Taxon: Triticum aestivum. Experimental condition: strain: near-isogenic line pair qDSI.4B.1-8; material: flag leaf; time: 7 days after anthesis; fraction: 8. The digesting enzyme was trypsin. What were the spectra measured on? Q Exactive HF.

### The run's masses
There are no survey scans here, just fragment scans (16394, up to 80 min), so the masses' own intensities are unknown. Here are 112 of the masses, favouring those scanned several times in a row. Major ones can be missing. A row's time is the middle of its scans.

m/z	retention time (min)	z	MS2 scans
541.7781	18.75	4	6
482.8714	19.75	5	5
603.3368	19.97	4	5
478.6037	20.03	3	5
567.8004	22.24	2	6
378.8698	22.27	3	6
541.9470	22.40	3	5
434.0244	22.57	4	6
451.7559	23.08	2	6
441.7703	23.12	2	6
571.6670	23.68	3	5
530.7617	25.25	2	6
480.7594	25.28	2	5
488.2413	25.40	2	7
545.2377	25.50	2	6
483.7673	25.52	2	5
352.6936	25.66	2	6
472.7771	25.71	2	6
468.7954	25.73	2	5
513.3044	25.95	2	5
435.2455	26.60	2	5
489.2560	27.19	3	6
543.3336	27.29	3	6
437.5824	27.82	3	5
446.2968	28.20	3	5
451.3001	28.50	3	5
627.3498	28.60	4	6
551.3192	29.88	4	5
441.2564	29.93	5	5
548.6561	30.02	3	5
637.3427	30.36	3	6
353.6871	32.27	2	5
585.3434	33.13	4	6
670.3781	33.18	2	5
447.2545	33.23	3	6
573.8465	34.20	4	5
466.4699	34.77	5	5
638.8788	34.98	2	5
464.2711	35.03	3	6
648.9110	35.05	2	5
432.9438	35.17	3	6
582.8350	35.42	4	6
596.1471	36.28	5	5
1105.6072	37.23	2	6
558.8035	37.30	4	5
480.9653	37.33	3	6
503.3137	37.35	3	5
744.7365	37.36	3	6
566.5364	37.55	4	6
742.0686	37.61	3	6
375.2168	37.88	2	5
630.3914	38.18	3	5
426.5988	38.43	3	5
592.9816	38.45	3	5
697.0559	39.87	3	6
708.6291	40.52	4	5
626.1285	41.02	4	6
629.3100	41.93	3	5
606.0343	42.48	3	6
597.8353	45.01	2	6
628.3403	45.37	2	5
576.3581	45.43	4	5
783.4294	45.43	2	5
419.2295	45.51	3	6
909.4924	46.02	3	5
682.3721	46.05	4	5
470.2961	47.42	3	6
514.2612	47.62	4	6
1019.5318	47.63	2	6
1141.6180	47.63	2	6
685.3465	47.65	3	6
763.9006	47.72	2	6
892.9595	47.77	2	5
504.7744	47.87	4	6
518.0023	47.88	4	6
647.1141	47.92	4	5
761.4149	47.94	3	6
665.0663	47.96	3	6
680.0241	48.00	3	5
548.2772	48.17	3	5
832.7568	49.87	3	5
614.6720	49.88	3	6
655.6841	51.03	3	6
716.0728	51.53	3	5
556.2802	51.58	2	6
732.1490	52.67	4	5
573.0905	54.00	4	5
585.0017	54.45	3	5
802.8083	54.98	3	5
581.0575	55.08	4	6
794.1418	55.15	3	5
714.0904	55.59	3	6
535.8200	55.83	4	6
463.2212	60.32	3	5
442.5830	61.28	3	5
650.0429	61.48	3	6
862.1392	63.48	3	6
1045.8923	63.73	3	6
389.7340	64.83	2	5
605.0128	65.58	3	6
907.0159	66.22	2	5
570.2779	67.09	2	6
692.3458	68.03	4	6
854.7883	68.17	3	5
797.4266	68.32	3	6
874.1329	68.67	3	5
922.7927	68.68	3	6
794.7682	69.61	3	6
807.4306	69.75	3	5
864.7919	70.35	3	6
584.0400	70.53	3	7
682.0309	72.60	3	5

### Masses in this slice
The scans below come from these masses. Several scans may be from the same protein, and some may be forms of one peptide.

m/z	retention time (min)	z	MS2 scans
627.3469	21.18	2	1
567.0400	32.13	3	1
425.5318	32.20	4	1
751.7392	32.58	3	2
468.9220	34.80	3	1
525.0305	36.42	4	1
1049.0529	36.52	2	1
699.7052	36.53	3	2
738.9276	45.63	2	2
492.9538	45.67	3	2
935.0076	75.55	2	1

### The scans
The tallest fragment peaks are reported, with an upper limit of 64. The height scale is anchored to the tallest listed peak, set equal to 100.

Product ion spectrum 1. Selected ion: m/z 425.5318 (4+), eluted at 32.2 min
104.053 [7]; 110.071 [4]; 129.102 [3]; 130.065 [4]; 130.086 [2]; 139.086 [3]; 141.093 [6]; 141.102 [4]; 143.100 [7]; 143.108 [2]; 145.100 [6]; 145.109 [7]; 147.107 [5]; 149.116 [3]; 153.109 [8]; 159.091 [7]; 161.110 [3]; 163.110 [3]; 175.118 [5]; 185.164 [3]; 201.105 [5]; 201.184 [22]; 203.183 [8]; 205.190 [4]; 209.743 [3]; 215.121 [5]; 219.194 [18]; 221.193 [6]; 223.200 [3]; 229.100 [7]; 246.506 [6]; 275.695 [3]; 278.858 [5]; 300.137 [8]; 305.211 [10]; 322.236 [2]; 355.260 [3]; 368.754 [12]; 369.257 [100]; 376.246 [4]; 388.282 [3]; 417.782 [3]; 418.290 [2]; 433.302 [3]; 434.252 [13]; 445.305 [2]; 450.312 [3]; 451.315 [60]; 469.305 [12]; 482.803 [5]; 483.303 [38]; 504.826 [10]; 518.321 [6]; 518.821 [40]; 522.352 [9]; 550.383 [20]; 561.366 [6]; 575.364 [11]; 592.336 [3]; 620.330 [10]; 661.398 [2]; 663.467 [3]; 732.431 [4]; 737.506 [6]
Best match: (itraq8)-K(itraq8)PMALVK(itraq8), confident
From: Uncharacterized protein (LOC123188641, W5ASA4)
What each peak is:
104.053 [7] (Imm-M); 110.071 [4] (n/a); 129.102 [3] (n/a); 130.065 [4] (n/a); 130.086 [2] (n/a); 139.086 [3] (n/a); 141.093 [6] (n/a); 141.102 [4] (n/a); 143.100 [7] (n/a); 143.108 [2] (n/a); 145.100 [6] (n/a); 145.109 [7] (n/a); 147.107 [5] (n/a); 149.116 [3] (n/a); 153.109 [8] (n/a); 159.091 [7] (n/a); 161.110 [3] (n/a); 163.110 [3] (n/a); 175.118 [5] (n/a); 185.164 [3] (n/a); 201.105 [5] (int PM-CO); 201.184 [22] (n/a); 203.183 [8] (n/a); 205.190 [4] (n/a); 209.743 [3] (n/a); 215.121 [5] (n/a); 219.194 [18] (n/a); 221.193 [6] (n/a); 223.200 [3] (n/a); 229.100 [7] (int PM); 246.506 [6] (n/a); 275.695 [3] (y2++); 278.858 [5] (n/a); 300.137 [8] (int PMA); 305.211 [10] (whole tag); 322.236 [2] (n/a); 355.260 [3] (n/a); 368.754 [12] (n/a); 369.257 [100] (b1++); 376.246 [4] (n/a); 388.282 [3] (n/a); 417.782 [3] (b2++); 418.290 [2] (n/a); 433.302 [3] (y1-H2O+); 434.252 [13] (n/a); 445.305 [2] (n/a); 450.312 [3] (n/a); 451.315 [60] (y1+); 469.305 [12] (n/a); 482.803 [5] (n/a); 483.303 [38] (b3++); 504.826 [10] (n/a); 518.321 [6] (n/a); 518.821 [40] (b4++); 522.352 [9] (n/a); 550.383 [20] (y2+); 561.366 [6] (n/a); 575.364 [11] (b5++); 592.336 [3] (n/a); 620.330 [10] (n/a); 661.398 [2] (n/a); 663.467 [3] (y3+); 732.431 [4] (n/a); 737.506 [6] (b1+)

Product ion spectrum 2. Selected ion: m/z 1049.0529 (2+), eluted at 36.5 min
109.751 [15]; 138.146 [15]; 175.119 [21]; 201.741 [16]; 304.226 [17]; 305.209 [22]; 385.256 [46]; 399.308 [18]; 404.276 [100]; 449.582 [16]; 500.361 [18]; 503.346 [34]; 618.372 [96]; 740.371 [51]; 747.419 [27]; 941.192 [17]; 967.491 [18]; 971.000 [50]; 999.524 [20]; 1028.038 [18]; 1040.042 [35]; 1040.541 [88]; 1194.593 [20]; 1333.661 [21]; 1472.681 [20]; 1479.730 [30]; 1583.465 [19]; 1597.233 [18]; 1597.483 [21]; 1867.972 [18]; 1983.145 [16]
Best match: (itraq8)-VVDEGYNPSYGARPLR, fairly confident
From: Clp R domain-containing protein (LOC123102898, A0A3B6KF51)
What each peak is:
109.751 [15] (n/a); 138.146 [15] (n/a); 175.119 [21] (y1+); 201.741 [16] (n/a); 304.226 [17] (n/a); 305.209 [22] (whole tag); 385.256 [46] (y3+); 399.308 [18] (n/a); 404.276 [100] (b1+); 449.582 [16] (n/a); 500.361 [18] (n/a); 503.346 [34] (b2+); 618.372 [96] (b3+); 740.371 [51] (y13++); 747.419 [27] (b4+); 941.192 [17] (n/a); 967.491 [18] (b6+); 971.000 [50] (n/a); 999.524 [20] (y9-NH3+); 1028.038 [18] (n/a); 1040.042 [35] (precursor-H2O++); 1040.541 [88] (precursor-NH3++); 1194.593 [20] (n/a); 1333.661 [21] (y12-NH3+); 1472.681 [20] (n/a); 1479.730 [30] (y13+); 1583.465 [19] (n/a); 1597.233 [18] (n/a); 1597.483 [21] (n/a); 1867.972 [18] (n/a); 1983.145 [16] (n/a)

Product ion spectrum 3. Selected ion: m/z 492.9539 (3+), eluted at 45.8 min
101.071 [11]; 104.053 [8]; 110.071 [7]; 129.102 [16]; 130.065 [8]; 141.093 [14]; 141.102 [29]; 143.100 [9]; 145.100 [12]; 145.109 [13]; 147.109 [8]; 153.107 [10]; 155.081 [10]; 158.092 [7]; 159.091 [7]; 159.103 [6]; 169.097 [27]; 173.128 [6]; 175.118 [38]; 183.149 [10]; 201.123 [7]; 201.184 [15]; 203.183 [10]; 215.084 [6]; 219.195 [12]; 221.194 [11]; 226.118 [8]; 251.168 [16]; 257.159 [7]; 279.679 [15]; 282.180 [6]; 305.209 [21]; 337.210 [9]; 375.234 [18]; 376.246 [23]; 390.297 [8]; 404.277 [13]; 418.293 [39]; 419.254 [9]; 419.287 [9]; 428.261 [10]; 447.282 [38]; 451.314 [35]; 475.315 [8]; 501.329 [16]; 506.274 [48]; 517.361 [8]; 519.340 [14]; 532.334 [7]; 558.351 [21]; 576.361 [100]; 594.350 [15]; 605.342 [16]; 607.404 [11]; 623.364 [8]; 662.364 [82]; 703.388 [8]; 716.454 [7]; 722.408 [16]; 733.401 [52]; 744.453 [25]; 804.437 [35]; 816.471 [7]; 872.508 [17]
Best match: (itraq8)-LTGPAAGVMTVR, confident
From: NIF system FeS cluster assembly NifU C-terminal domain-containing protein (CFC21_060898, A0A9R1GSF0)
What each peak is:
101.071 [11] (n/a); 104.053 [8] (Imm-M); 110.071 [7] (n/a); 129.102 [16] (n/a); 130.065 [8] (n/a); 141.093 [14] (n/a); 141.102 [29] (int PA-CO); 143.100 [9] (n/a); 145.100 [12] (n/a); 145.109 [13] (n/a); 147.109 [8] (n/a); 153.107 [10] (n/a); 155.081 [10] (int GP); 158.092 [7] (y1-NH3+); 159.091 [7] (n/a); 159.103 [6] (n/a); 169.097 [27] (int PA); 173.128 [6] (int TV-CO); 175.118 [38] (y1+); 183.149 [10] (n/a); 201.123 [7] (int TV); 201.184 [15] (n/a); 203.183 [10] (n/a); 215.084 [6] (n/a); 219.195 [12] (n/a); 221.194 [11] (n/a); 226.118 [8] (int GPA); 251.168 [16] (n/a); 257.159 [7] (y2-NH3+); 279.679 [15] (n/a); 282.180 [6] (n/a); 305.209 [21] (whole tag); 337.210 [9] (n/a); 375.234 [18] (y3+); 376.246 [23] (n/a); 390.297 [8] (a1+); 404.277 [13] (n/a); 418.293 [39] (b1+); 419.254 [9] (n/a); 419.287 [9] (n/a); 428.261 [10] (n/a); 447.282 [38] (n/a); 451.314 [35] (n/a); 475.315 [8] (n/a); 501.329 [16] (b2-H2O+); 506.274 [48] (y4+); 517.361 [8] (n/a); 519.340 [14] (b2+); 532.334 [7] (n/a); 558.351 [21] (b3-H2O+); 576.361 [100] (b3+); 594.350 [15] (n/a); 605.342 [16] (y5+); 607.404 [11] (n/a); 623.364 [8] (n/a); 662.364 [82] (y6+); 703.388 [8] (n/a); 716.454 [7] (a5+); 722.408 [16] (n/a); 733.401 [52] (y7+); 744.453 [25] (b5+); 804.437 [35] (y8+); 816.471 [7] (n/a); 872.508 [17] (b7+)

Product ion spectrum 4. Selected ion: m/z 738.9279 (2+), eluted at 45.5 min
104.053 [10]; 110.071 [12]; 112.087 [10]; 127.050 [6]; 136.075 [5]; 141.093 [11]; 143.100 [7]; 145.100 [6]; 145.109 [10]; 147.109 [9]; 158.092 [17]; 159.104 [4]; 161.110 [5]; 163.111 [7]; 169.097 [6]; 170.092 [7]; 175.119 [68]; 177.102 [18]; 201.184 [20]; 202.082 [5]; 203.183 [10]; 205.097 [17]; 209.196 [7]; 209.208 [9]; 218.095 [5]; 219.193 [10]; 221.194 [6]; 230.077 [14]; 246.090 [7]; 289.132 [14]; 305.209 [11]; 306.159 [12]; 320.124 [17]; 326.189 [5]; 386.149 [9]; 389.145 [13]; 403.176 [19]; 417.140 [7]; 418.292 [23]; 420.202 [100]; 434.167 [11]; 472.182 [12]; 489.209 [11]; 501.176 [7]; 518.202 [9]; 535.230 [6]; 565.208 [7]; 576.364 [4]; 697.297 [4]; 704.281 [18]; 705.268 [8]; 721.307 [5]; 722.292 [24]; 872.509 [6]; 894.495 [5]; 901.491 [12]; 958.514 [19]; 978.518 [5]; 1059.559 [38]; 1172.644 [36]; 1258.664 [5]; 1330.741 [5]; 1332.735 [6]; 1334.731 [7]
Same neutral mass as scan 3, in a different charge state and at about the same time. Shared peaks include scan 3's b1+, b3+, b7+ and y1+.
Best match: (itraq8)-LTGPAAGVMTVR, fairly confident
From: NIF system FeS cluster assembly NifU C-terminal domain-containing protein (CFC21_060898, A0A9R1GSF0)
What each peak is:
104.053 [10] (Imm-M); 110.071 [12] (n/a); 112.087 [10] (Imm-R-NH3); 127.050 [6] (n/a); 136.075 [5] (n/a); 141.093 [11] (n/a); 143.100 [7] (n/a); 145.100 [6] (n/a); 145.109 [10] (n/a); 147.109 [9] (n/a); 158.092 [17] (y1-NH3+); 159.104 [4] (n/a); 161.110 [5] (n/a); 163.111 [7] (n/a); 169.097 [6] (n/a); 170.092 [7] (n/a); 175.119 [68] (y1+); 177.102 [18] (n/a); 201.184 [20] (n/a); 202.082 [5] (n/a); 203.183 [10] (n/a); 205.097 [17] (n/a); 209.196 [7] (n/a); 209.208 [9] (n/a); 218.095 [5] (n/a); 219.193 [10] (n/a); 221.194 [6] (n/a); 230.077 [14] (n/a); 246.090 [7] (n/a); 289.132 [14] (n/a); 305.209 [11] (n/a); 306.159 [12] (n/a); 320.124 [17] (n/a); 326.189 [5] (n/a); 386.149 [9] (n/a); 389.145 [13] (n/a); 403.176 [19] (n/a); 417.140 [7] (n/a); 418.292 [23] (b1+); 420.202 [100] (n/a); 434.167 [11] (n/a); 472.182 [12] (n/a); 489.209 [11] (n/a); 501.176 [7] (n/a); 518.202 [9] (n/a); 535.230 [6] (n/a); 565.208 [7] (n/a); 576.364 [4] (b3+); 697.297 [4] (n/a); 704.281 [18] (n/a); 705.268 [8] (n/a); 721.307 [5] (n/a); 722.292 [24] (n/a); 872.509 [6] (b7+); 894.495 [5] (n/a); 901.491 [12] (y9+); 958.514 [19] (y10+); 978.518 [5] (n/a); 1059.559 [38] (y11+); 1172.644 [36] (n/a); 1258.664 [5] (n/a); 1330.741 [5] (n/a); 1332.735 [6] (n/a); 1334.731 [7] (n/a)

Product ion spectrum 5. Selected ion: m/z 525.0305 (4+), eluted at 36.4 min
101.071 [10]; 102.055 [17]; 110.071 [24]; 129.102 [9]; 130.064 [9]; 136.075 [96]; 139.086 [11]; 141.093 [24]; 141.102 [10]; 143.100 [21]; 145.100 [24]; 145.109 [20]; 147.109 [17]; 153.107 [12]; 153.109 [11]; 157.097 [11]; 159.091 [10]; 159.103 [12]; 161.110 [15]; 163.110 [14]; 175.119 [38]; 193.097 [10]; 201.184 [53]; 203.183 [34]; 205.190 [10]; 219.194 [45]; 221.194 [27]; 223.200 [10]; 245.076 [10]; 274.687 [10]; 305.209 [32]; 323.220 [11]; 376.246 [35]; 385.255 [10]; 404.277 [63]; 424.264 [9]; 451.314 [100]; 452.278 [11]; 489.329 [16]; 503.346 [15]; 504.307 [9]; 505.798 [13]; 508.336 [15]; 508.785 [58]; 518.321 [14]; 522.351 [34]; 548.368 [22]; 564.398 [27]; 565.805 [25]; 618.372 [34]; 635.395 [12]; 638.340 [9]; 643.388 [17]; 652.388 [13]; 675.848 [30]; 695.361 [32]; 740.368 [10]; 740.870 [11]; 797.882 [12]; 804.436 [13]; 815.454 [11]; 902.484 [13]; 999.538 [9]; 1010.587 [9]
The same neutral mass as scan 2, in a different charge state and at about the same time. The peaks in common include that scan's b1+, b2+, b3+, y1+, y3+ and y13++.
Best match: (itraq8)-VVDEGYNPSYGARPLR, confident
From: Clp R domain-containing protein (LOC123102898, A0A3B6KF51)
What each peak is:
101.071 [10] (n/a); 102.055 [17] (Imm-E); 110.071 [24] (n/a); 129.102 [9] (n/a); 130.064 [9] (n/a); 136.075 [96] (Imm-Y); 139.086 [11] (n/a); 141.093 [24] (n/a); 141.102 [10] (n/a); 143.100 [21] (n/a); 145.100 [24] (n/a); 145.109 [20] (n/a); 147.109 [17] (n/a); 153.107 [12] (n/a); 153.109 [11] (n/a); 157.097 [11] (n/a); 159.091 [10] (n/a); 159.103 [12] (n/a); 161.110 [15] (n/a); 163.110 [14] (n/a); 175.119 [38] (y1+); 193.097 [10] (n/a); 201.184 [53] (n/a); 203.183 [34] (n/a); 205.190 [10] (n/a); 219.194 [45] (n/a); 221.194 [27] (n/a); 223.200 [10] (n/a); 245.076 [10] (n/a); 274.687 [10] (n/a); 305.209 [32] (n/a); 323.220 [11] (n/a); 376.246 [35] (n/a); 385.255 [10] (y3+); 404.277 [63] (b1+); 424.264 [9] (n/a); 451.314 [100] (n/a); 452.278 [11] (n/a); 489.329 [16] (n/a); 503.346 [15] (b2+); 504.307 [9] (n/a); 505.798 [13] (n/a); 508.336 [15] (n/a); 508.785 [58] (y9++); 518.321 [14] (n/a); 522.351 [34] (n/a); 548.368 [22] (n/a); 564.398 [27] (n/a); 565.805 [25] (y10++); 618.372 [34] (b3+); 635.395 [12] (n/a); 638.340 [9] (n/a); 643.388 [17] (n/a); 652.388 [13] (y6-NH3+); 675.848 [30] (y12++); 695.361 [32] (n/a); 740.368 [10] (y13++); 740.870 [11] (y13++ M+1); 797.882 [12] (y14++); 804.436 [13] (b5+); 815.454 [11] (y7-NH3+); 902.484 [13] (y8-NH3+); 999.538 [9] (y9-NH3+); 1010.587 [9] (n/a)

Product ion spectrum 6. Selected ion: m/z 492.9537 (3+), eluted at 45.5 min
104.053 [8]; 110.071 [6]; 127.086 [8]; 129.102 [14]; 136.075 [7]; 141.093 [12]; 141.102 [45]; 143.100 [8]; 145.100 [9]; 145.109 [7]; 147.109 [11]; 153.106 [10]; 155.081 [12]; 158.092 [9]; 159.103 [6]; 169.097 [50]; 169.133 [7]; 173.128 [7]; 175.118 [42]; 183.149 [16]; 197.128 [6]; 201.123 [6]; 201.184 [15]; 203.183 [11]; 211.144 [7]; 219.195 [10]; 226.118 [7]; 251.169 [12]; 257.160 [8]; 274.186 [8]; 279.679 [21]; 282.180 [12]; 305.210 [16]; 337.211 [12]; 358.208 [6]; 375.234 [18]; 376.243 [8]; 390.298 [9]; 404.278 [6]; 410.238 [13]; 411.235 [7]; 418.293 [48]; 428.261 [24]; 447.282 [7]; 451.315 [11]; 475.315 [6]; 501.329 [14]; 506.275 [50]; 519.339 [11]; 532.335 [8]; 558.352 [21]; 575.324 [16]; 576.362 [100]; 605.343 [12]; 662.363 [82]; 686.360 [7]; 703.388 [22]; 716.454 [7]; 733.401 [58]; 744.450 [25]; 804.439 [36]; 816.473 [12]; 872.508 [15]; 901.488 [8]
Same precursor as scan 3 and at about the same time. Shared peaks include scan 3's b7+, y1+, y3+, y4+, y5+, y6+, y7+ and y8+.
Best match: (itraq8)-LTGPAAGVMTVR, confident
From: NIF system FeS cluster assembly NifU C-terminal domain-containing protein (CFC21_060898, A0A9R1GSF0)
What each peak is:
104.053 [8] (Imm-M); 110.071 [6] (n/a); 127.086 [8] (int GP-CO); 129.102 [14] (n/a); 136.075 [7] (n/a); 141.093 [12] (n/a); 141.102 [45] (int PA-CO); 143.100 [8] (n/a); 145.100 [9] (n/a); 145.109 [7] (n/a); 147.109 [11] (n/a); 153.106 [10] (n/a); 155.081 [12] (int GP); 158.092 [9] (y1-NH3+); 159.103 [6] (n/a); 169.097 [50] (int PA); 169.133 [7] (n/a); 173.128 [7] (int TV-CO); 175.118 [42] (y1+); 183.149 [16] (n/a); 197.128 [6] (n/a); 201.123 [6] (int TV); 201.184 [15] (n/a); 203.183 [11] (n/a); 211.144 [7] (n/a); 219.195 [10] (n/a); 226.118 [7] (int GPA); 251.169 [12] (n/a); 257.160 [8] (y2-NH3+); 274.186 [8] (y2+); 279.679 [21] (n/a); 282.180 [12] (n/a); 305.210 [16] (whole tag); 337.211 [12] (n/a); 358.208 [6] (y3-NH3+); 375.234 [18] (y3+); 376.243 [8] (n/a); 390.298 [9] (a1+); 404.278 [6] (n/a); 410.238 [13] (n/a); 411.235 [7] (n/a); 418.293 [48] (b1+); 428.261 [24] (n/a); 447.282 [7] (n/a); 451.315 [11] (n/a); 475.315 [6] (n/a); 501.329 [14] (b2-H2O+); 506.275 [50] (y4+); 519.339 [11] (b2+); 532.335 [8] (n/a); 558.352 [21] (b3-H2O+); 575.324 [16] (n/a); 576.362 [100] (b3+); 605.343 [12] (y5+); 662.363 [82] (y6+); 686.360 [7] (n/a); 703.388 [22] (n/a); 716.454 [7] (a5+); 733.401 [58] (y7+); 744.450 [25] (b5+); 804.439 [36] (y8+); 816.473 [12] (n/a); 872.508 [15] (b7+); 901.488 [8] (y9+)

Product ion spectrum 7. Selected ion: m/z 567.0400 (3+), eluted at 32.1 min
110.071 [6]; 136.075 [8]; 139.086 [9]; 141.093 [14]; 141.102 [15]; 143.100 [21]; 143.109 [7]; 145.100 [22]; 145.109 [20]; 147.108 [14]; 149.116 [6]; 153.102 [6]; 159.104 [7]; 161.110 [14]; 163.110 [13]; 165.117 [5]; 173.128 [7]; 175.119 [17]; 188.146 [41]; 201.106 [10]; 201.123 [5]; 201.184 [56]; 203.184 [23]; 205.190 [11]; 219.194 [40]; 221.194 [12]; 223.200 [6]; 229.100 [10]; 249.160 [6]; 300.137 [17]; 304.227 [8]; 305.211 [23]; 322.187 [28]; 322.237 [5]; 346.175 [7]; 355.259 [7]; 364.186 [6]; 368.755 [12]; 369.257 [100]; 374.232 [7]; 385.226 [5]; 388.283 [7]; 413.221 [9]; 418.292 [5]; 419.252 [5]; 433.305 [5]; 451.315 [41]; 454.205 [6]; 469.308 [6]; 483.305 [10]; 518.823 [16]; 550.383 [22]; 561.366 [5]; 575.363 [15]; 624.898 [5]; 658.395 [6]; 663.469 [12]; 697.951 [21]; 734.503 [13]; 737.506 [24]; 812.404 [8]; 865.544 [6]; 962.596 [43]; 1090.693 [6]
Same neutral mass as scan 1, at another charge and at about the same time. Recurring here: scan 1's b1+, b1++, b3++, b4++, b5++, y1+, y2+ and y3+.
Best match: (itraq8)-K(itraq8)PMALVK(itraq8), confident
From: Uncharacterized protein (LOC123188641, W5ASA4)
What each peak is:
110.071 [6] (n/a); 136.075 [8] (n/a); 139.086 [9] (n/a); 141.093 [14] (n/a); 141.102 [15] (n/a); 143.100 [21] (n/a); 143.109 [7] (n/a); 145.100 [22] (n/a); 145.109 [20] (n/a); 147.108 [14] (n/a); 149.116 [6] (n/a); 153.102 [6] (n/a); 159.104 [7] (n/a); 161.110 [14] (n/a); 163.110 [13] (n/a); 165.117 [5] (n/a); 173.128 [7] (n/a); 175.119 [17] (n/a); 188.146 [41] (n/a); 201.106 [10] (n/a); 201.123 [5] (n/a); 201.184 [56] (n/a); 203.184 [23] (n/a); 205.190 [11] (n/a); 219.194 [40] (n/a); 221.194 [12] (n/a); 223.200 [6] (n/a); 229.100 [10] (n/a); 249.160 [6] (n/a); 300.137 [17] (int PMA); 304.227 [8] (n/a); 305.211 [23] (whole tag); 322.187 [28] (n/a); 322.237 [5] (n/a); 346.175 [7] (n/a); 355.259 [7] (n/a); 364.186 [6] (n/a); 368.755 [12] (n/a); 369.257 [100] (b1++); 374.232 [7] (n/a); 385.226 [5] (n/a); 388.283 [7] (n/a); 413.221 [9] (int PMAL); 418.292 [5] (n/a); 419.252 [5] (n/a); 433.305 [5] (y1-H2O+); 451.315 [41] (y1+); 454.205 [6] (n/a); 469.308 [6] (n/a); 483.305 [10] (b3++); 518.823 [16] (b4++); 550.383 [22] (y2+); 561.366 [5] (precursor-NH3+++); 575.363 [15] (b5++); 624.898 [5] (b6++); 658.395 [6] (n/a); 663.469 [12] (y3+); 697.951 [21] (n/a); 734.503 [13] (y4+); 737.506 [24] (b1+); 812.404 [8] (n/a); 865.544 [6] (y5+); 962.596 [43] (y6+); 1090.693 [6] (n/a)

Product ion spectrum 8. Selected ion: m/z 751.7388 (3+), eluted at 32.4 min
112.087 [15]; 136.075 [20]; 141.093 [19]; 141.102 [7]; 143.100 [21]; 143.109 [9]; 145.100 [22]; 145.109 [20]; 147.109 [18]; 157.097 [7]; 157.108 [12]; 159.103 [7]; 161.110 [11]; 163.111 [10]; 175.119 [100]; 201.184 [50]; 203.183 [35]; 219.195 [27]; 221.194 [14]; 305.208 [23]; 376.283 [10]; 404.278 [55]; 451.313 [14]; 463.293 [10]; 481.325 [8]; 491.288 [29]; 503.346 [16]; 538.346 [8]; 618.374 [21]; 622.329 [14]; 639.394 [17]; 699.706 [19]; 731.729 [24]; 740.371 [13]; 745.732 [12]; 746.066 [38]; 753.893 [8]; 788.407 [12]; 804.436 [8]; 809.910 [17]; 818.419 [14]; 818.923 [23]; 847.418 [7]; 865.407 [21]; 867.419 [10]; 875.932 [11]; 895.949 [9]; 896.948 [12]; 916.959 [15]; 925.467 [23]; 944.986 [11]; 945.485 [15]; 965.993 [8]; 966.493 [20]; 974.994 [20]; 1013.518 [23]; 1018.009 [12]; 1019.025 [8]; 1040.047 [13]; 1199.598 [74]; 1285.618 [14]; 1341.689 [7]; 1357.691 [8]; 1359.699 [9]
Compared with scan 5, this peptide measures about 156.10 Da heavier. Shared peaks include that scan's b1+, b2+, b3+, b5+ and y1+. Shifted by that mass, divided by the ion's charge: that scan's y12++ to 753.893 (y13++ here), y13++ to 818.419 (y14++ here), y14++ to 875.932 (y15++ here).
Best match: (itraq8)-VVDEGYNPSYGARPLRR, fairly confident
From: Clp R domain-containing protein (LOC123102898, A0A3B6KF51)
What each peak is:
112.087 [15] (Imm-R-NH3); 136.075 [20] (Imm-Y); 141.093 [19] (n/a); 141.102 [7] (n/a); 143.100 [21] (n/a); 143.109 [9] (n/a); 145.100 [22] (n/a); 145.109 [20] (n/a); 147.109 [18] (n/a); 157.097 [7] (n/a); 157.108 [12] (y1-H2O+); 159.103 [7] (n/a); 161.110 [11] (n/a); 163.111 [10] (n/a); 175.119 [100] (y1+); 201.184 [50] (n/a); 203.183 [35] (n/a); 219.195 [27] (n/a); 221.194 [14] (n/a); 305.208 [23] (n/a); 376.283 [10] (a1+); 404.278 [55] (b1+); 451.313 [14] (n/a); 463.293 [10] (n/a); 481.325 [8] (n/a); 491.288 [29] (n/a); 503.346 [16] (b2+); 538.346 [8] (n/a); 618.374 [21] (b3+); 622.329 [14] (n/a); 639.394 [17] (n/a); 699.706 [19] (n/a); 731.729 [24] (n/a); 740.371 [13] (n/a); 745.732 [12] (precursor-H2O+++); 746.066 [38] (precursor-NH3+++); 753.893 [8] (y13++); 788.407 [12] (n/a); 804.436 [8] (b5+); 809.910 [17] (y14-NH3++); 818.419 [14] (y14++); 818.923 [23] (y14++ M+1); 847.418 [7] (n/a); 865.407 [21] (n/a); 867.419 [10] (y15-NH3++); 875.932 [11] (y15++); 895.949 [9] (n/a); 896.948 [12] (b14-NH3++); 916.959 [15] (y16-NH3++); 925.467 [23] (y16++); 944.986 [11] (n/a); 945.485 [15] (n/a); 965.993 [8] (n/a); 966.493 [20] (n/a); 974.994 [20] (n/a); 1013.518 [23] (n/a); 1018.009 [12] (n/a); 1019.025 [8] (n/a); 1040.047 [13] (b16++); 1199.598 [74] (n/a); 1285.618 [14] (n/a); 1341.689 [7] (n/a); 1357.691 [8] (n/a); 1359.699 [9] (n/a)

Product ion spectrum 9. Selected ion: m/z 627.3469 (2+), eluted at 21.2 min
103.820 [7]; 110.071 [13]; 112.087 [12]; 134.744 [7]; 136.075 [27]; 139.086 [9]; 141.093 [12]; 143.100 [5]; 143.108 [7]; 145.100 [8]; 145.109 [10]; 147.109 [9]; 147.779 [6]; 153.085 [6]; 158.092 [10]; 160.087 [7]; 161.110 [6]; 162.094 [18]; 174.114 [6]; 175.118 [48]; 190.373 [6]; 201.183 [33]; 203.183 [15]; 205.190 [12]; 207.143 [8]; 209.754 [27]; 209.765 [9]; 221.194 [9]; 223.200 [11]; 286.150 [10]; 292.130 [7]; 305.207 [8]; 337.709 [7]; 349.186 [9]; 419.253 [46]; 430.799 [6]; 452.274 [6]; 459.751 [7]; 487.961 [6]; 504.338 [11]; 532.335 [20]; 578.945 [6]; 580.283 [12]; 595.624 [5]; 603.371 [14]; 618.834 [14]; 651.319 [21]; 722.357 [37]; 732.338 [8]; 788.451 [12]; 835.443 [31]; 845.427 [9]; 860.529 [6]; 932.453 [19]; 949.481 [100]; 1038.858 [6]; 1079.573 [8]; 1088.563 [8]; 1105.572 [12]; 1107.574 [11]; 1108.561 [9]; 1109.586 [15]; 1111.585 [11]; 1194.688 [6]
Best match: (itraq8)-NLAAGGYQR, confident
From: DUF3700 domain-containing protein (CAMPLR22A2D_LOCUS1126, A0A3B6DQ20)
What each peak is:
103.820 [7] (n/a); 110.071 [13] (n/a); 112.087 [12] (Imm-R-NH3); 134.744 [7] (n/a); 136.075 [27] (Imm-Y); 139.086 [9] (n/a); 141.093 [12] (n/a); 143.100 [5] (n/a); 143.108 [7] (n/a); 145.100 [8] (n/a); 145.109 [10] (n/a); 147.109 [9] (n/a); 147.779 [6] (n/a); 153.085 [6] (n/a); 158.092 [10] (y1-NH3+); 160.087 [7] (n/a); 161.110 [6] (n/a); 162.094 [18] (n/a); 174.114 [6] (n/a); 175.118 [48] (y1+); 190.373 [6] (n/a); 201.183 [33] (n/a); 203.183 [15] (n/a); 205.190 [12] (n/a); 207.143 [8] (n/a); 209.754 [27] (n/a); 209.765 [9] (n/a); 221.194 [9] (n/a); 223.200 [11] (n/a); 286.150 [10] (y2-NH3+); 292.130 [7] (n/a); 305.207 [8] (n/a); 337.709 [7] (n/a); 349.186 [9] (n/a); 419.253 [46] (b1+); 430.799 [6] (n/a); 452.274 [6] (n/a); 459.751 [7] (n/a); 487.961 [6] (n/a); 504.338 [11] (a2+); 532.335 [20] (b2+); 578.945 [6] (n/a); 580.283 [12] (y5+); 595.624 [5] (n/a); 603.371 [14] (b3+); 618.834 [14] (precursor-NH3++); 651.319 [21] (y6+); 722.357 [37] (y7+); 732.338 [8] (n/a); 788.451 [12] (b6+); 835.443 [31] (y8+); 845.427 [9] (n/a); 860.529 [6] (n/a); 932.453 [19] (n/a); 949.481 [100] (n/a); 1038.858 [6] (n/a); 1079.573 [8] (b8+); 1088.563 [8] (n/a); 1105.572 [12] (n/a); 1107.574 [11] (n/a); 1108.561 [9] (n/a); 1109.586 [15] (n/a); 1111.585 [11] (n/a); 1194.688 [6] (n/a)

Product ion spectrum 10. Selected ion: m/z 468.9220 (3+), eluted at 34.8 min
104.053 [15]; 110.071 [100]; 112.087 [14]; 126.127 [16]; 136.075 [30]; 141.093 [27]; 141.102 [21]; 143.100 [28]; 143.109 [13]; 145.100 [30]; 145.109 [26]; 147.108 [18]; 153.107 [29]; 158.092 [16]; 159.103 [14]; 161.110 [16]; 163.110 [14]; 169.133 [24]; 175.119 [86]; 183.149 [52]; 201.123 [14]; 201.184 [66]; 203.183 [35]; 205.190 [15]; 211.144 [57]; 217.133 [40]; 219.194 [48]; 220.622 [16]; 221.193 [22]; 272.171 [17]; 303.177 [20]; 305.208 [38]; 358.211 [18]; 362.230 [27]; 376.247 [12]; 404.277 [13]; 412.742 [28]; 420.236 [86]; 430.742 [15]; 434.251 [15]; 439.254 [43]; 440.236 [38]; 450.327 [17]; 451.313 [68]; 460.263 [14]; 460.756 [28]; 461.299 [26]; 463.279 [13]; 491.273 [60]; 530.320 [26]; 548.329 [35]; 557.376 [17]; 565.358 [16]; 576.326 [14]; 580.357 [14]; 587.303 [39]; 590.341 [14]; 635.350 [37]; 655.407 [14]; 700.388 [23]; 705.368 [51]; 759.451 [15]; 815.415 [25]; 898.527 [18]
Best match: (itraq8)-DAVDLFHQR, confident
From: Uncharacterized protein (CFC21_094553, A0A9R1LNH9)
What each peak is:
104.053 [15] (n/a); 110.071 [100] (Imm-H); 112.087 [14] (Imm-R-NH3); 126.127 [16] (n/a); 136.075 [30] (n/a); 141.093 [27] (n/a); 141.102 [21] (n/a); 143.100 [28] (n/a); 143.109 [13] (n/a); 145.100 [30] (n/a); 145.109 [26] (n/a); 147.108 [18] (n/a); 153.107 [29] (n/a); 158.092 [16] (y1-NH3+); 159.103 [14] (n/a); 161.110 [16] (n/a); 163.110 [14] (n/a); 169.133 [24] (n/a); 175.119 [86] (y1+); 183.149 [52] (n/a); 201.123 [14] (n/a); 201.184 [66] (n/a); 203.183 [35] (n/a); 205.190 [15] (n/a); 211.144 [57] (n/a); 217.133 [40] (n/a); 219.194 [48] (n/a); 220.622 [16] (y3++); 221.193 [22] (n/a); 272.171 [17] (n/a); 303.177 [20] (y2+); 305.208 [38] (n/a); 358.211 [18] (n/a); 362.230 [27] (n/a); 376.247 [12] (n/a); 404.277 [13] (n/a); 412.742 [28] (n/a); 420.236 [86] (b1+); 430.742 [15] (n/a); 434.251 [15] (n/a); 439.254 [43] (n/a); 440.236 [38] (y3+); 450.327 [17] (n/a); 451.313 [68] (n/a); 460.263 [14] (n/a); 460.756 [28] (n/a); 461.299 [26] (n/a); 463.279 [13] (a2+); 491.273 [60] (b2+); 530.320 [26] (n/a); 548.329 [35] (n/a); 557.376 [17] (n/a); 565.358 [16] (n/a); 576.326 [14] (n/a); 580.357 [14] (n/a); 587.303 [39] (y4+); 590.341 [14] (b3+); 635.350 [37] (n/a); 655.407 [14] (n/a); 700.388 [23] (y5+); 705.368 [51] (b4+); 759.451 [15] (n/a); 815.415 [25] (y6+); 898.527 [18] (n/a)

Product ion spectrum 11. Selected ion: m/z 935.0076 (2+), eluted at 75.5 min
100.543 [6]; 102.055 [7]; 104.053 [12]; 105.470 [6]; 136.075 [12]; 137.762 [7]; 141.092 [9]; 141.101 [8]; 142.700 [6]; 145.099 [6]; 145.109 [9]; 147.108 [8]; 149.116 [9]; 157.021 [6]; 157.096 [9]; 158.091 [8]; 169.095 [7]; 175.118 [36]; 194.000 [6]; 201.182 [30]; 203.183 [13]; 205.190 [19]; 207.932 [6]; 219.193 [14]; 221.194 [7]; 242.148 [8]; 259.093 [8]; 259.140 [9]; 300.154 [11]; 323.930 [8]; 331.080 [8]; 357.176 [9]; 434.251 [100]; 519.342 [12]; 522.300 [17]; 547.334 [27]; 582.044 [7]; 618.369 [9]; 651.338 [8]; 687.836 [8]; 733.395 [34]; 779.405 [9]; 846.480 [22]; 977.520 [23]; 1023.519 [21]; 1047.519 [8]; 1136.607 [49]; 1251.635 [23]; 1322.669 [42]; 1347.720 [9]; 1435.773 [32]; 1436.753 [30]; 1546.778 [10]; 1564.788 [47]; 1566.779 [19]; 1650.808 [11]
Best match: (itraq8)-EIADIMLQEVFTR, confident
From: Clp R domain-containing protein (LOC123102898, A0A3B6KF51)
What each peak is:
100.543 [6] (n/a); 102.055 [7] (Imm-E); 104.053 [12] (Imm-M); 105.470 [6] (n/a); 136.075 [12] (n/a); 137.762 [7] (n/a); 141.092 [9] (n/a); 141.101 [8] (n/a); 142.700 [6] (n/a); 145.099 [6] (n/a); 145.109 [9] (n/a); 147.108 [8] (n/a); 149.116 [9] (n/a); 157.021 [6] (n/a); 157.096 [9] (n/a); 158.091 [8] (y1-NH3+); 169.095 [7] (n/a); 175.118 [36] (y1+); 194.000 [6] (n/a); 201.182 [30] (n/a); 203.183 [13] (n/a); 205.190 [19] (n/a); 207.932 [6] (n/a); 219.193 [14] (n/a); 221.194 [7] (n/a); 242.148 [8] (int LQ); 259.093 [8] (n/a); 259.140 [9] (y2-NH3+); 300.154 [11] (int IAD); 323.930 [8] (n/a); 331.080 [8] (n/a); 357.176 [9] (int QEV); 434.251 [100] (b1+); 519.342 [12] (a2+); 522.300 [17] (y4+); 547.334 [27] (b2+); 582.044 [7] (n/a); 618.369 [9] (b3+); 651.338 [8] (y5+); 687.836 [8] (n/a); 733.395 [34] (b4+); 779.405 [9] (y6+); 846.480 [22] (b5+); 977.520 [23] (b6+); 1023.519 [21] (y8+); 1047.519 [8] (n/a); 1136.607 [49] (y9+); 1251.635 [23] (y10+); 1322.669 [42] (y11+); 1347.720 [9] (b9+); 1435.773 [32] (y12+); 1436.753 [30] (n/a); 1546.778 [10] (n/a); 1564.788 [47] (n/a); 1566.779 [19] (n/a); 1650.808 [11] (n/a)

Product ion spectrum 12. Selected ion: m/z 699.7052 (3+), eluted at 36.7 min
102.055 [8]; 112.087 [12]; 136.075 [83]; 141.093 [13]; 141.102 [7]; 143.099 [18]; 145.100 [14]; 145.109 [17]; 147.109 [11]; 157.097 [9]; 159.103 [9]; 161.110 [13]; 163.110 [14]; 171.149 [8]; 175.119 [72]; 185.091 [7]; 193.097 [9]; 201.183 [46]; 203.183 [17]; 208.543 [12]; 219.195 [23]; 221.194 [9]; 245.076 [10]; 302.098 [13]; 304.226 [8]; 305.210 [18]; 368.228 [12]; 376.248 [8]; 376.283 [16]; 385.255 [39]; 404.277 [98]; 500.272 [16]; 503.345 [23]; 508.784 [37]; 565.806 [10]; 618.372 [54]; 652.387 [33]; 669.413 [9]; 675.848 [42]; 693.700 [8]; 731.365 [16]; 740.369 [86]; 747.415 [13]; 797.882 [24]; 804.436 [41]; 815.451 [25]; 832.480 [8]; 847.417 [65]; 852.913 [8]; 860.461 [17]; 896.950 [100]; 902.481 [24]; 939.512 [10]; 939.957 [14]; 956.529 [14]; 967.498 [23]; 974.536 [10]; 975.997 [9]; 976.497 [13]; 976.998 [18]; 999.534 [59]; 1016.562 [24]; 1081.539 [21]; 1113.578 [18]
Same neutral mass as scan 5, at another charge and at about the same time. The peaks in common include that scan's b5+, y1+, y3+, y9++, y10++, y12++, y13++ and y14++.
Best match: (itraq8)-VVDEGYNPSYGARPLR, confident
From: Clp R domain-containing protein (LOC123102898, A0A3B6KF51)
What each peak is:
102.055 [8] (Imm-E); 112.087 [12] (Imm-R-NH3); 136.075 [83] (Imm-Y); 141.093 [13] (n/a); 141.102 [7] (n/a); 143.099 [18] (n/a); 145.100 [14] (n/a); 145.109 [17] (n/a); 147.109 [11] (n/a); 157.097 [9] (int PS-CO); 159.103 [9] (n/a); 161.110 [13] (n/a); 163.110 [14] (n/a); 171.149 [8] (n/a); 175.119 [72] (y1+); 185.091 [7] (int PS); 193.097 [9] (n/a); 201.183 [46] (n/a); 203.183 [17] (n/a); 208.543 [12] (n/a); 219.195 [23] (n/a); 221.194 [9] (n/a); 245.076 [10] (int DE); 302.098 [13] (int DEG); 304.226 [8] (n/a); 305.210 [18] (whole tag); 368.228 [12] (y3-NH3+); 376.248 [8] (n/a); 376.283 [16] (a1+); 385.255 [39] (y3+); 404.277 [98] (b1+); 500.272 [16] (y9-NH3++); 503.345 [23] (b2+); 508.784 [37] (y9++); 565.806 [10] (y10++); 618.372 [54] (b3+); 652.387 [33] (y6-NH3+); 669.413 [9] (y6+); 675.848 [42] (y12++); 693.700 [8] (precursor-H2O+++); 731.365 [16] (y13-H2O++); 740.369 [86] (y13++); 747.415 [13] (b4+); 797.882 [24] (y14++); 804.436 [41] (b5+); 815.451 [25] (y7-NH3+); 832.480 [8] (y7+); 847.417 [65] (y15++); 852.913 [8] (n/a); 860.461 [17] (n/a); 896.950 [100] (b14-NH3++); 902.481 [24] (y8-NH3+); 939.512 [10] (a6+); 939.957 [14] (n/a); 956.529 [14] (n/a); 967.498 [23] (b6+); 974.536 [10] (n/a); 975.997 [9] (n/a); 976.497 [13] (n/a); 976.998 [18] (n/a); 999.534 [59] (y9-NH3+); 1016.562 [24] (y9+); 1081.539 [21] (b7+); 1113.578 [18] (y10-NH3+)

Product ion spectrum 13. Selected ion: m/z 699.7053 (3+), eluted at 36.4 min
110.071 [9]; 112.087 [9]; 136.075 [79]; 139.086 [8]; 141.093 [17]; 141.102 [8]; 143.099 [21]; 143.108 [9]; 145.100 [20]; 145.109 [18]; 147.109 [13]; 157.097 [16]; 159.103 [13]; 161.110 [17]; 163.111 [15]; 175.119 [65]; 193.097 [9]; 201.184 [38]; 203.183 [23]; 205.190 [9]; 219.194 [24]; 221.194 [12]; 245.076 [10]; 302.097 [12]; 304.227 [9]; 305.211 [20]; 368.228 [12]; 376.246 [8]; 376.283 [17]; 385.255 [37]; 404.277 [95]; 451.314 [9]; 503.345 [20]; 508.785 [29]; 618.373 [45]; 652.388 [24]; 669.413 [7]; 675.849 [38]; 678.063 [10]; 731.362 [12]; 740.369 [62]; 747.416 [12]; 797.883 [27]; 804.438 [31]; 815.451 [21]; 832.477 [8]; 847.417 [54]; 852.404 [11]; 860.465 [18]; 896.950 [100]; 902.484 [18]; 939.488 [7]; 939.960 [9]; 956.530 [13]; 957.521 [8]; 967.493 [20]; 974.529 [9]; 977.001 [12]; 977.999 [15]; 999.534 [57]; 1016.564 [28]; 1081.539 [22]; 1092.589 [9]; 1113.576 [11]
Same precursor as scan 12 and at about the same time. Shared peaks include scan 12's y6+, y7+, y9+, y9++, y12++, y13++, y14++ and y15++.
Best match: (itraq8)-VVDEGYNPSYGARPLR, confident
From: Clp R domain-containing protein (LOC123102898, A0A3B6KF51)
What each peak is:
110.071 [9] (n/a); 112.087 [9] (Imm-R-NH3); 136.075 [79] (Imm-Y); 139.086 [8] (n/a); 141.093 [17] (n/a); 141.102 [8] (n/a); 143.099 [21] (n/a); 143.108 [9] (n/a); 145.100 [20] (n/a); 145.109 [18] (n/a); 147.109 [13] (n/a); 157.097 [16] (n/a); 159.103 [13] (n/a); 161.110 [17] (n/a); 163.111 [15] (n/a); 175.119 [65] (y1+); 193.097 [9] (n/a); 201.184 [38] (n/a); 203.183 [23] (n/a); 205.190 [9] (n/a); 219.194 [24] (n/a); 221.194 [12] (n/a); 245.076 [10] (int DE); 302.097 [12] (int DEG); 304.227 [9] (n/a); 305.211 [20] (whole tag); 368.228 [12] (y3-NH3+); 376.246 [8] (n/a); 376.283 [17] (a1+); 385.255 [37] (y3+); 404.277 [95] (b1+); 451.314 [9] (n/a); 503.345 [20] (b2+); 508.785 [29] (y9++); 618.373 [45] (b3+); 652.388 [24] (y6-NH3+); 669.413 [7] (y6+); 675.849 [38] (y12++); 678.063 [10] (n/a); 731.362 [12] (y13-H2O++); 740.369 [62] (y13++); 747.416 [12] (b4+); 797.883 [27] (y14++); 804.438 [31] (b5+); 815.451 [21] (y7-NH3+); 832.477 [8] (y7+); 847.417 [54] (y15++); 852.404 [11] (n/a); 860.465 [18] (n/a); 896.950 [100] (b14-NH3++); 902.484 [18] (y8-NH3+); 939.488 [7] (n/a); 939.960 [9] (n/a); 956.530 [13] (n/a); 957.521 [8] (n/a); 967.493 [20] (b6+); 974.529 [9] (n/a); 977.001 [12] (n/a); 977.999 [15] (n/a); 999.534 [57] (y9-NH3+); 1016.564 [28] (y9+); 1081.539 [22] (b7+); 1092.589 [9] (n/a); 1113.576 [11] (y10-NH3+)

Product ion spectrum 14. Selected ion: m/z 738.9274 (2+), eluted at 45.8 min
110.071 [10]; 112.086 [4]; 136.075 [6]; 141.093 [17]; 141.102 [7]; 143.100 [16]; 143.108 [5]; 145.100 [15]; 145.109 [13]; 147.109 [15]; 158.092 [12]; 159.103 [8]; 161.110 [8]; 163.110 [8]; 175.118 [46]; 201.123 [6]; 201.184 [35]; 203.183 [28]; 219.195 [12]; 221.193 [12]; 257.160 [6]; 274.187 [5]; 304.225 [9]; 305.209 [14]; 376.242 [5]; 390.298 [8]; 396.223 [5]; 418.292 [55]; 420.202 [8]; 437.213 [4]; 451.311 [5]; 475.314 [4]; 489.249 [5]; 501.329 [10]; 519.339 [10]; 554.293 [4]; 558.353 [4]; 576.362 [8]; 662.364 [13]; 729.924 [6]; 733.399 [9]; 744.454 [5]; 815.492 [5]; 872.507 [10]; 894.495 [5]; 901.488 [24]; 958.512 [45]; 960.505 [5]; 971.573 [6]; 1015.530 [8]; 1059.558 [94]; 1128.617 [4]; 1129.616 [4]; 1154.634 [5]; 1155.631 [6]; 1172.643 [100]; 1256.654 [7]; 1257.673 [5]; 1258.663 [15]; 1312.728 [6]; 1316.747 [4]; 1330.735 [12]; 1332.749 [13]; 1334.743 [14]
The same neutral mass as scan 3, in a different charge state and at about the same time. Recurring here: scan 3's b1+, b2+, b3+, b5+, b7+, y1+, y6+ and y7+.
Best match: (itraq8)-LTGPAAGVMTVR, confident
From: NIF system FeS cluster assembly NifU C-terminal domain-containing protein (CFC21_060898, A0A9R1GSF0)
What each peak is:
110.071 [10] (n/a); 112.086 [4] (Imm-R-NH3); 136.075 [6] (n/a); 141.093 [17] (n/a); 141.102 [7] (n/a); 143.100 [16] (n/a); 143.108 [5] (n/a); 145.100 [15] (n/a); 145.109 [13] (n/a); 147.109 [15] (n/a); 158.092 [12] (y1-NH3+); 159.103 [8] (n/a); 161.110 [8] (n/a); 163.110 [8] (n/a); 175.118 [46] (y1+); 201.123 [6] (int TV); 201.184 [35] (n/a); 203.183 [28] (n/a); 219.195 [12] (n/a); 221.193 [12] (n/a); 257.160 [6] (y2-NH3+); 274.187 [5] (y2+); 304.225 [9] (n/a); 305.209 [14] (whole tag); 376.242 [5] (n/a); 390.298 [8] (a1+); 396.223 [5] (int PAAGV); 418.292 [55] (b1+); 420.202 [8] (n/a); 437.213 [4] (n/a); 451.311 [5] (n/a); 475.314 [4] (n/a); 489.249 [5] (y4-NH3+); 501.329 [10] (b2-H2O+); 519.339 [10] (b2+); 554.293 [4] (n/a); 558.353 [4] (b3-H2O+); 576.362 [8] (b3+); 662.364 [13] (y6+); 729.924 [6] (precursor-H2O++); 733.399 [9] (y7+); 744.454 [5] (b5+); 815.492 [5] (b6+); 872.507 [10] (b7+); 894.495 [5] (n/a); 901.488 [24] (y9+); 958.512 [45] (y10+); 960.505 [5] (n/a); 971.573 [6] (b8+); 1015.530 [8] (n/a); 1059.558 [94] (y11+); 1128.617 [4] (n/a); 1129.616 [4] (n/a); 1154.634 [5] (n/a); 1155.631 [6] (n/a); 1172.643 [100] (n/a); 1256.654 [7] (n/a); 1257.673 [5] (n/a); 1258.663 [15] (n/a); 1312.728 [6] (n/a); 1316.747 [4] (n/a); 1330.735 [12] (n/a); 1332.749 [13] (n/a); 1334.743 [14] (n/a)

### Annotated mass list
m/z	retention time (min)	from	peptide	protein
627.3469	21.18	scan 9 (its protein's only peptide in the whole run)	(itraq8)-NLAAGGYQR	DUF3700 domain-containing protein (A0A3B6DQ20) (rests on one peptide)
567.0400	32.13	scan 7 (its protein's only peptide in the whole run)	(itraq8)-K(itraq8)PMALVK(itraq8)	Uncharacterized protein (W5ASA4) (rests on one peptide)
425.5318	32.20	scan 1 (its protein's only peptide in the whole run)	(itraq8)-K(itraq8)PMALVK(itraq8)	Uncharacterized protein (W5ASA4) (rests on one peptide)
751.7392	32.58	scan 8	(itraq8)-VVDEGYNPSYGARPLRR	Clp R domain-containing protein (A0A3B6KF51)
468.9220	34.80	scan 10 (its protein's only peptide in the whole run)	(itraq8)-DAVDLFHQR	Uncharacterized protein (A0A9R1LNH9) (rests on one peptide)
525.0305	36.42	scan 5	(itraq8)-VVDEGYNPSYGARPLR	Clp R domain-containing protein (A0A3B6KF51)
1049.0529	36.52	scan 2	(itraq8)-VVDEGYNPSYGARPLR	Clp R domain-containing protein (A0A3B6KF51)
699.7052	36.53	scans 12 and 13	(itraq8)-VVDEGYNPSYGARPLR	Clp R domain-containing protein (A0A3B6KF51)
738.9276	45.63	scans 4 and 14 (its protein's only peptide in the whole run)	(itraq8)-LTGPAAGVMTVR	NIF system FeS cluster assembly NifU C-terminal domain-containing protein (A0A9R1GSF0) (rests on one peptide)
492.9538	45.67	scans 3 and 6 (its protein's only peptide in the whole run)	(itraq8)-LTGPAAGVMTVR	NIF system FeS cluster assembly NifU C-terminal domain-containing protein (A0A9R1GSF0) (rests on one peptide)
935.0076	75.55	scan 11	(itraq8)-EIADIMLQEVFTR	Clp R domain-containing protein (A0A3B6KF51)

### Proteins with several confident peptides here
- Scans 2, 5, 8, 11, 12 and 13: 3 peptides of Clp R domain-containing protein (LOC123102898, A0A3B6KF51). These scans cover residues 820-832 and 850-866 of its 920 residues.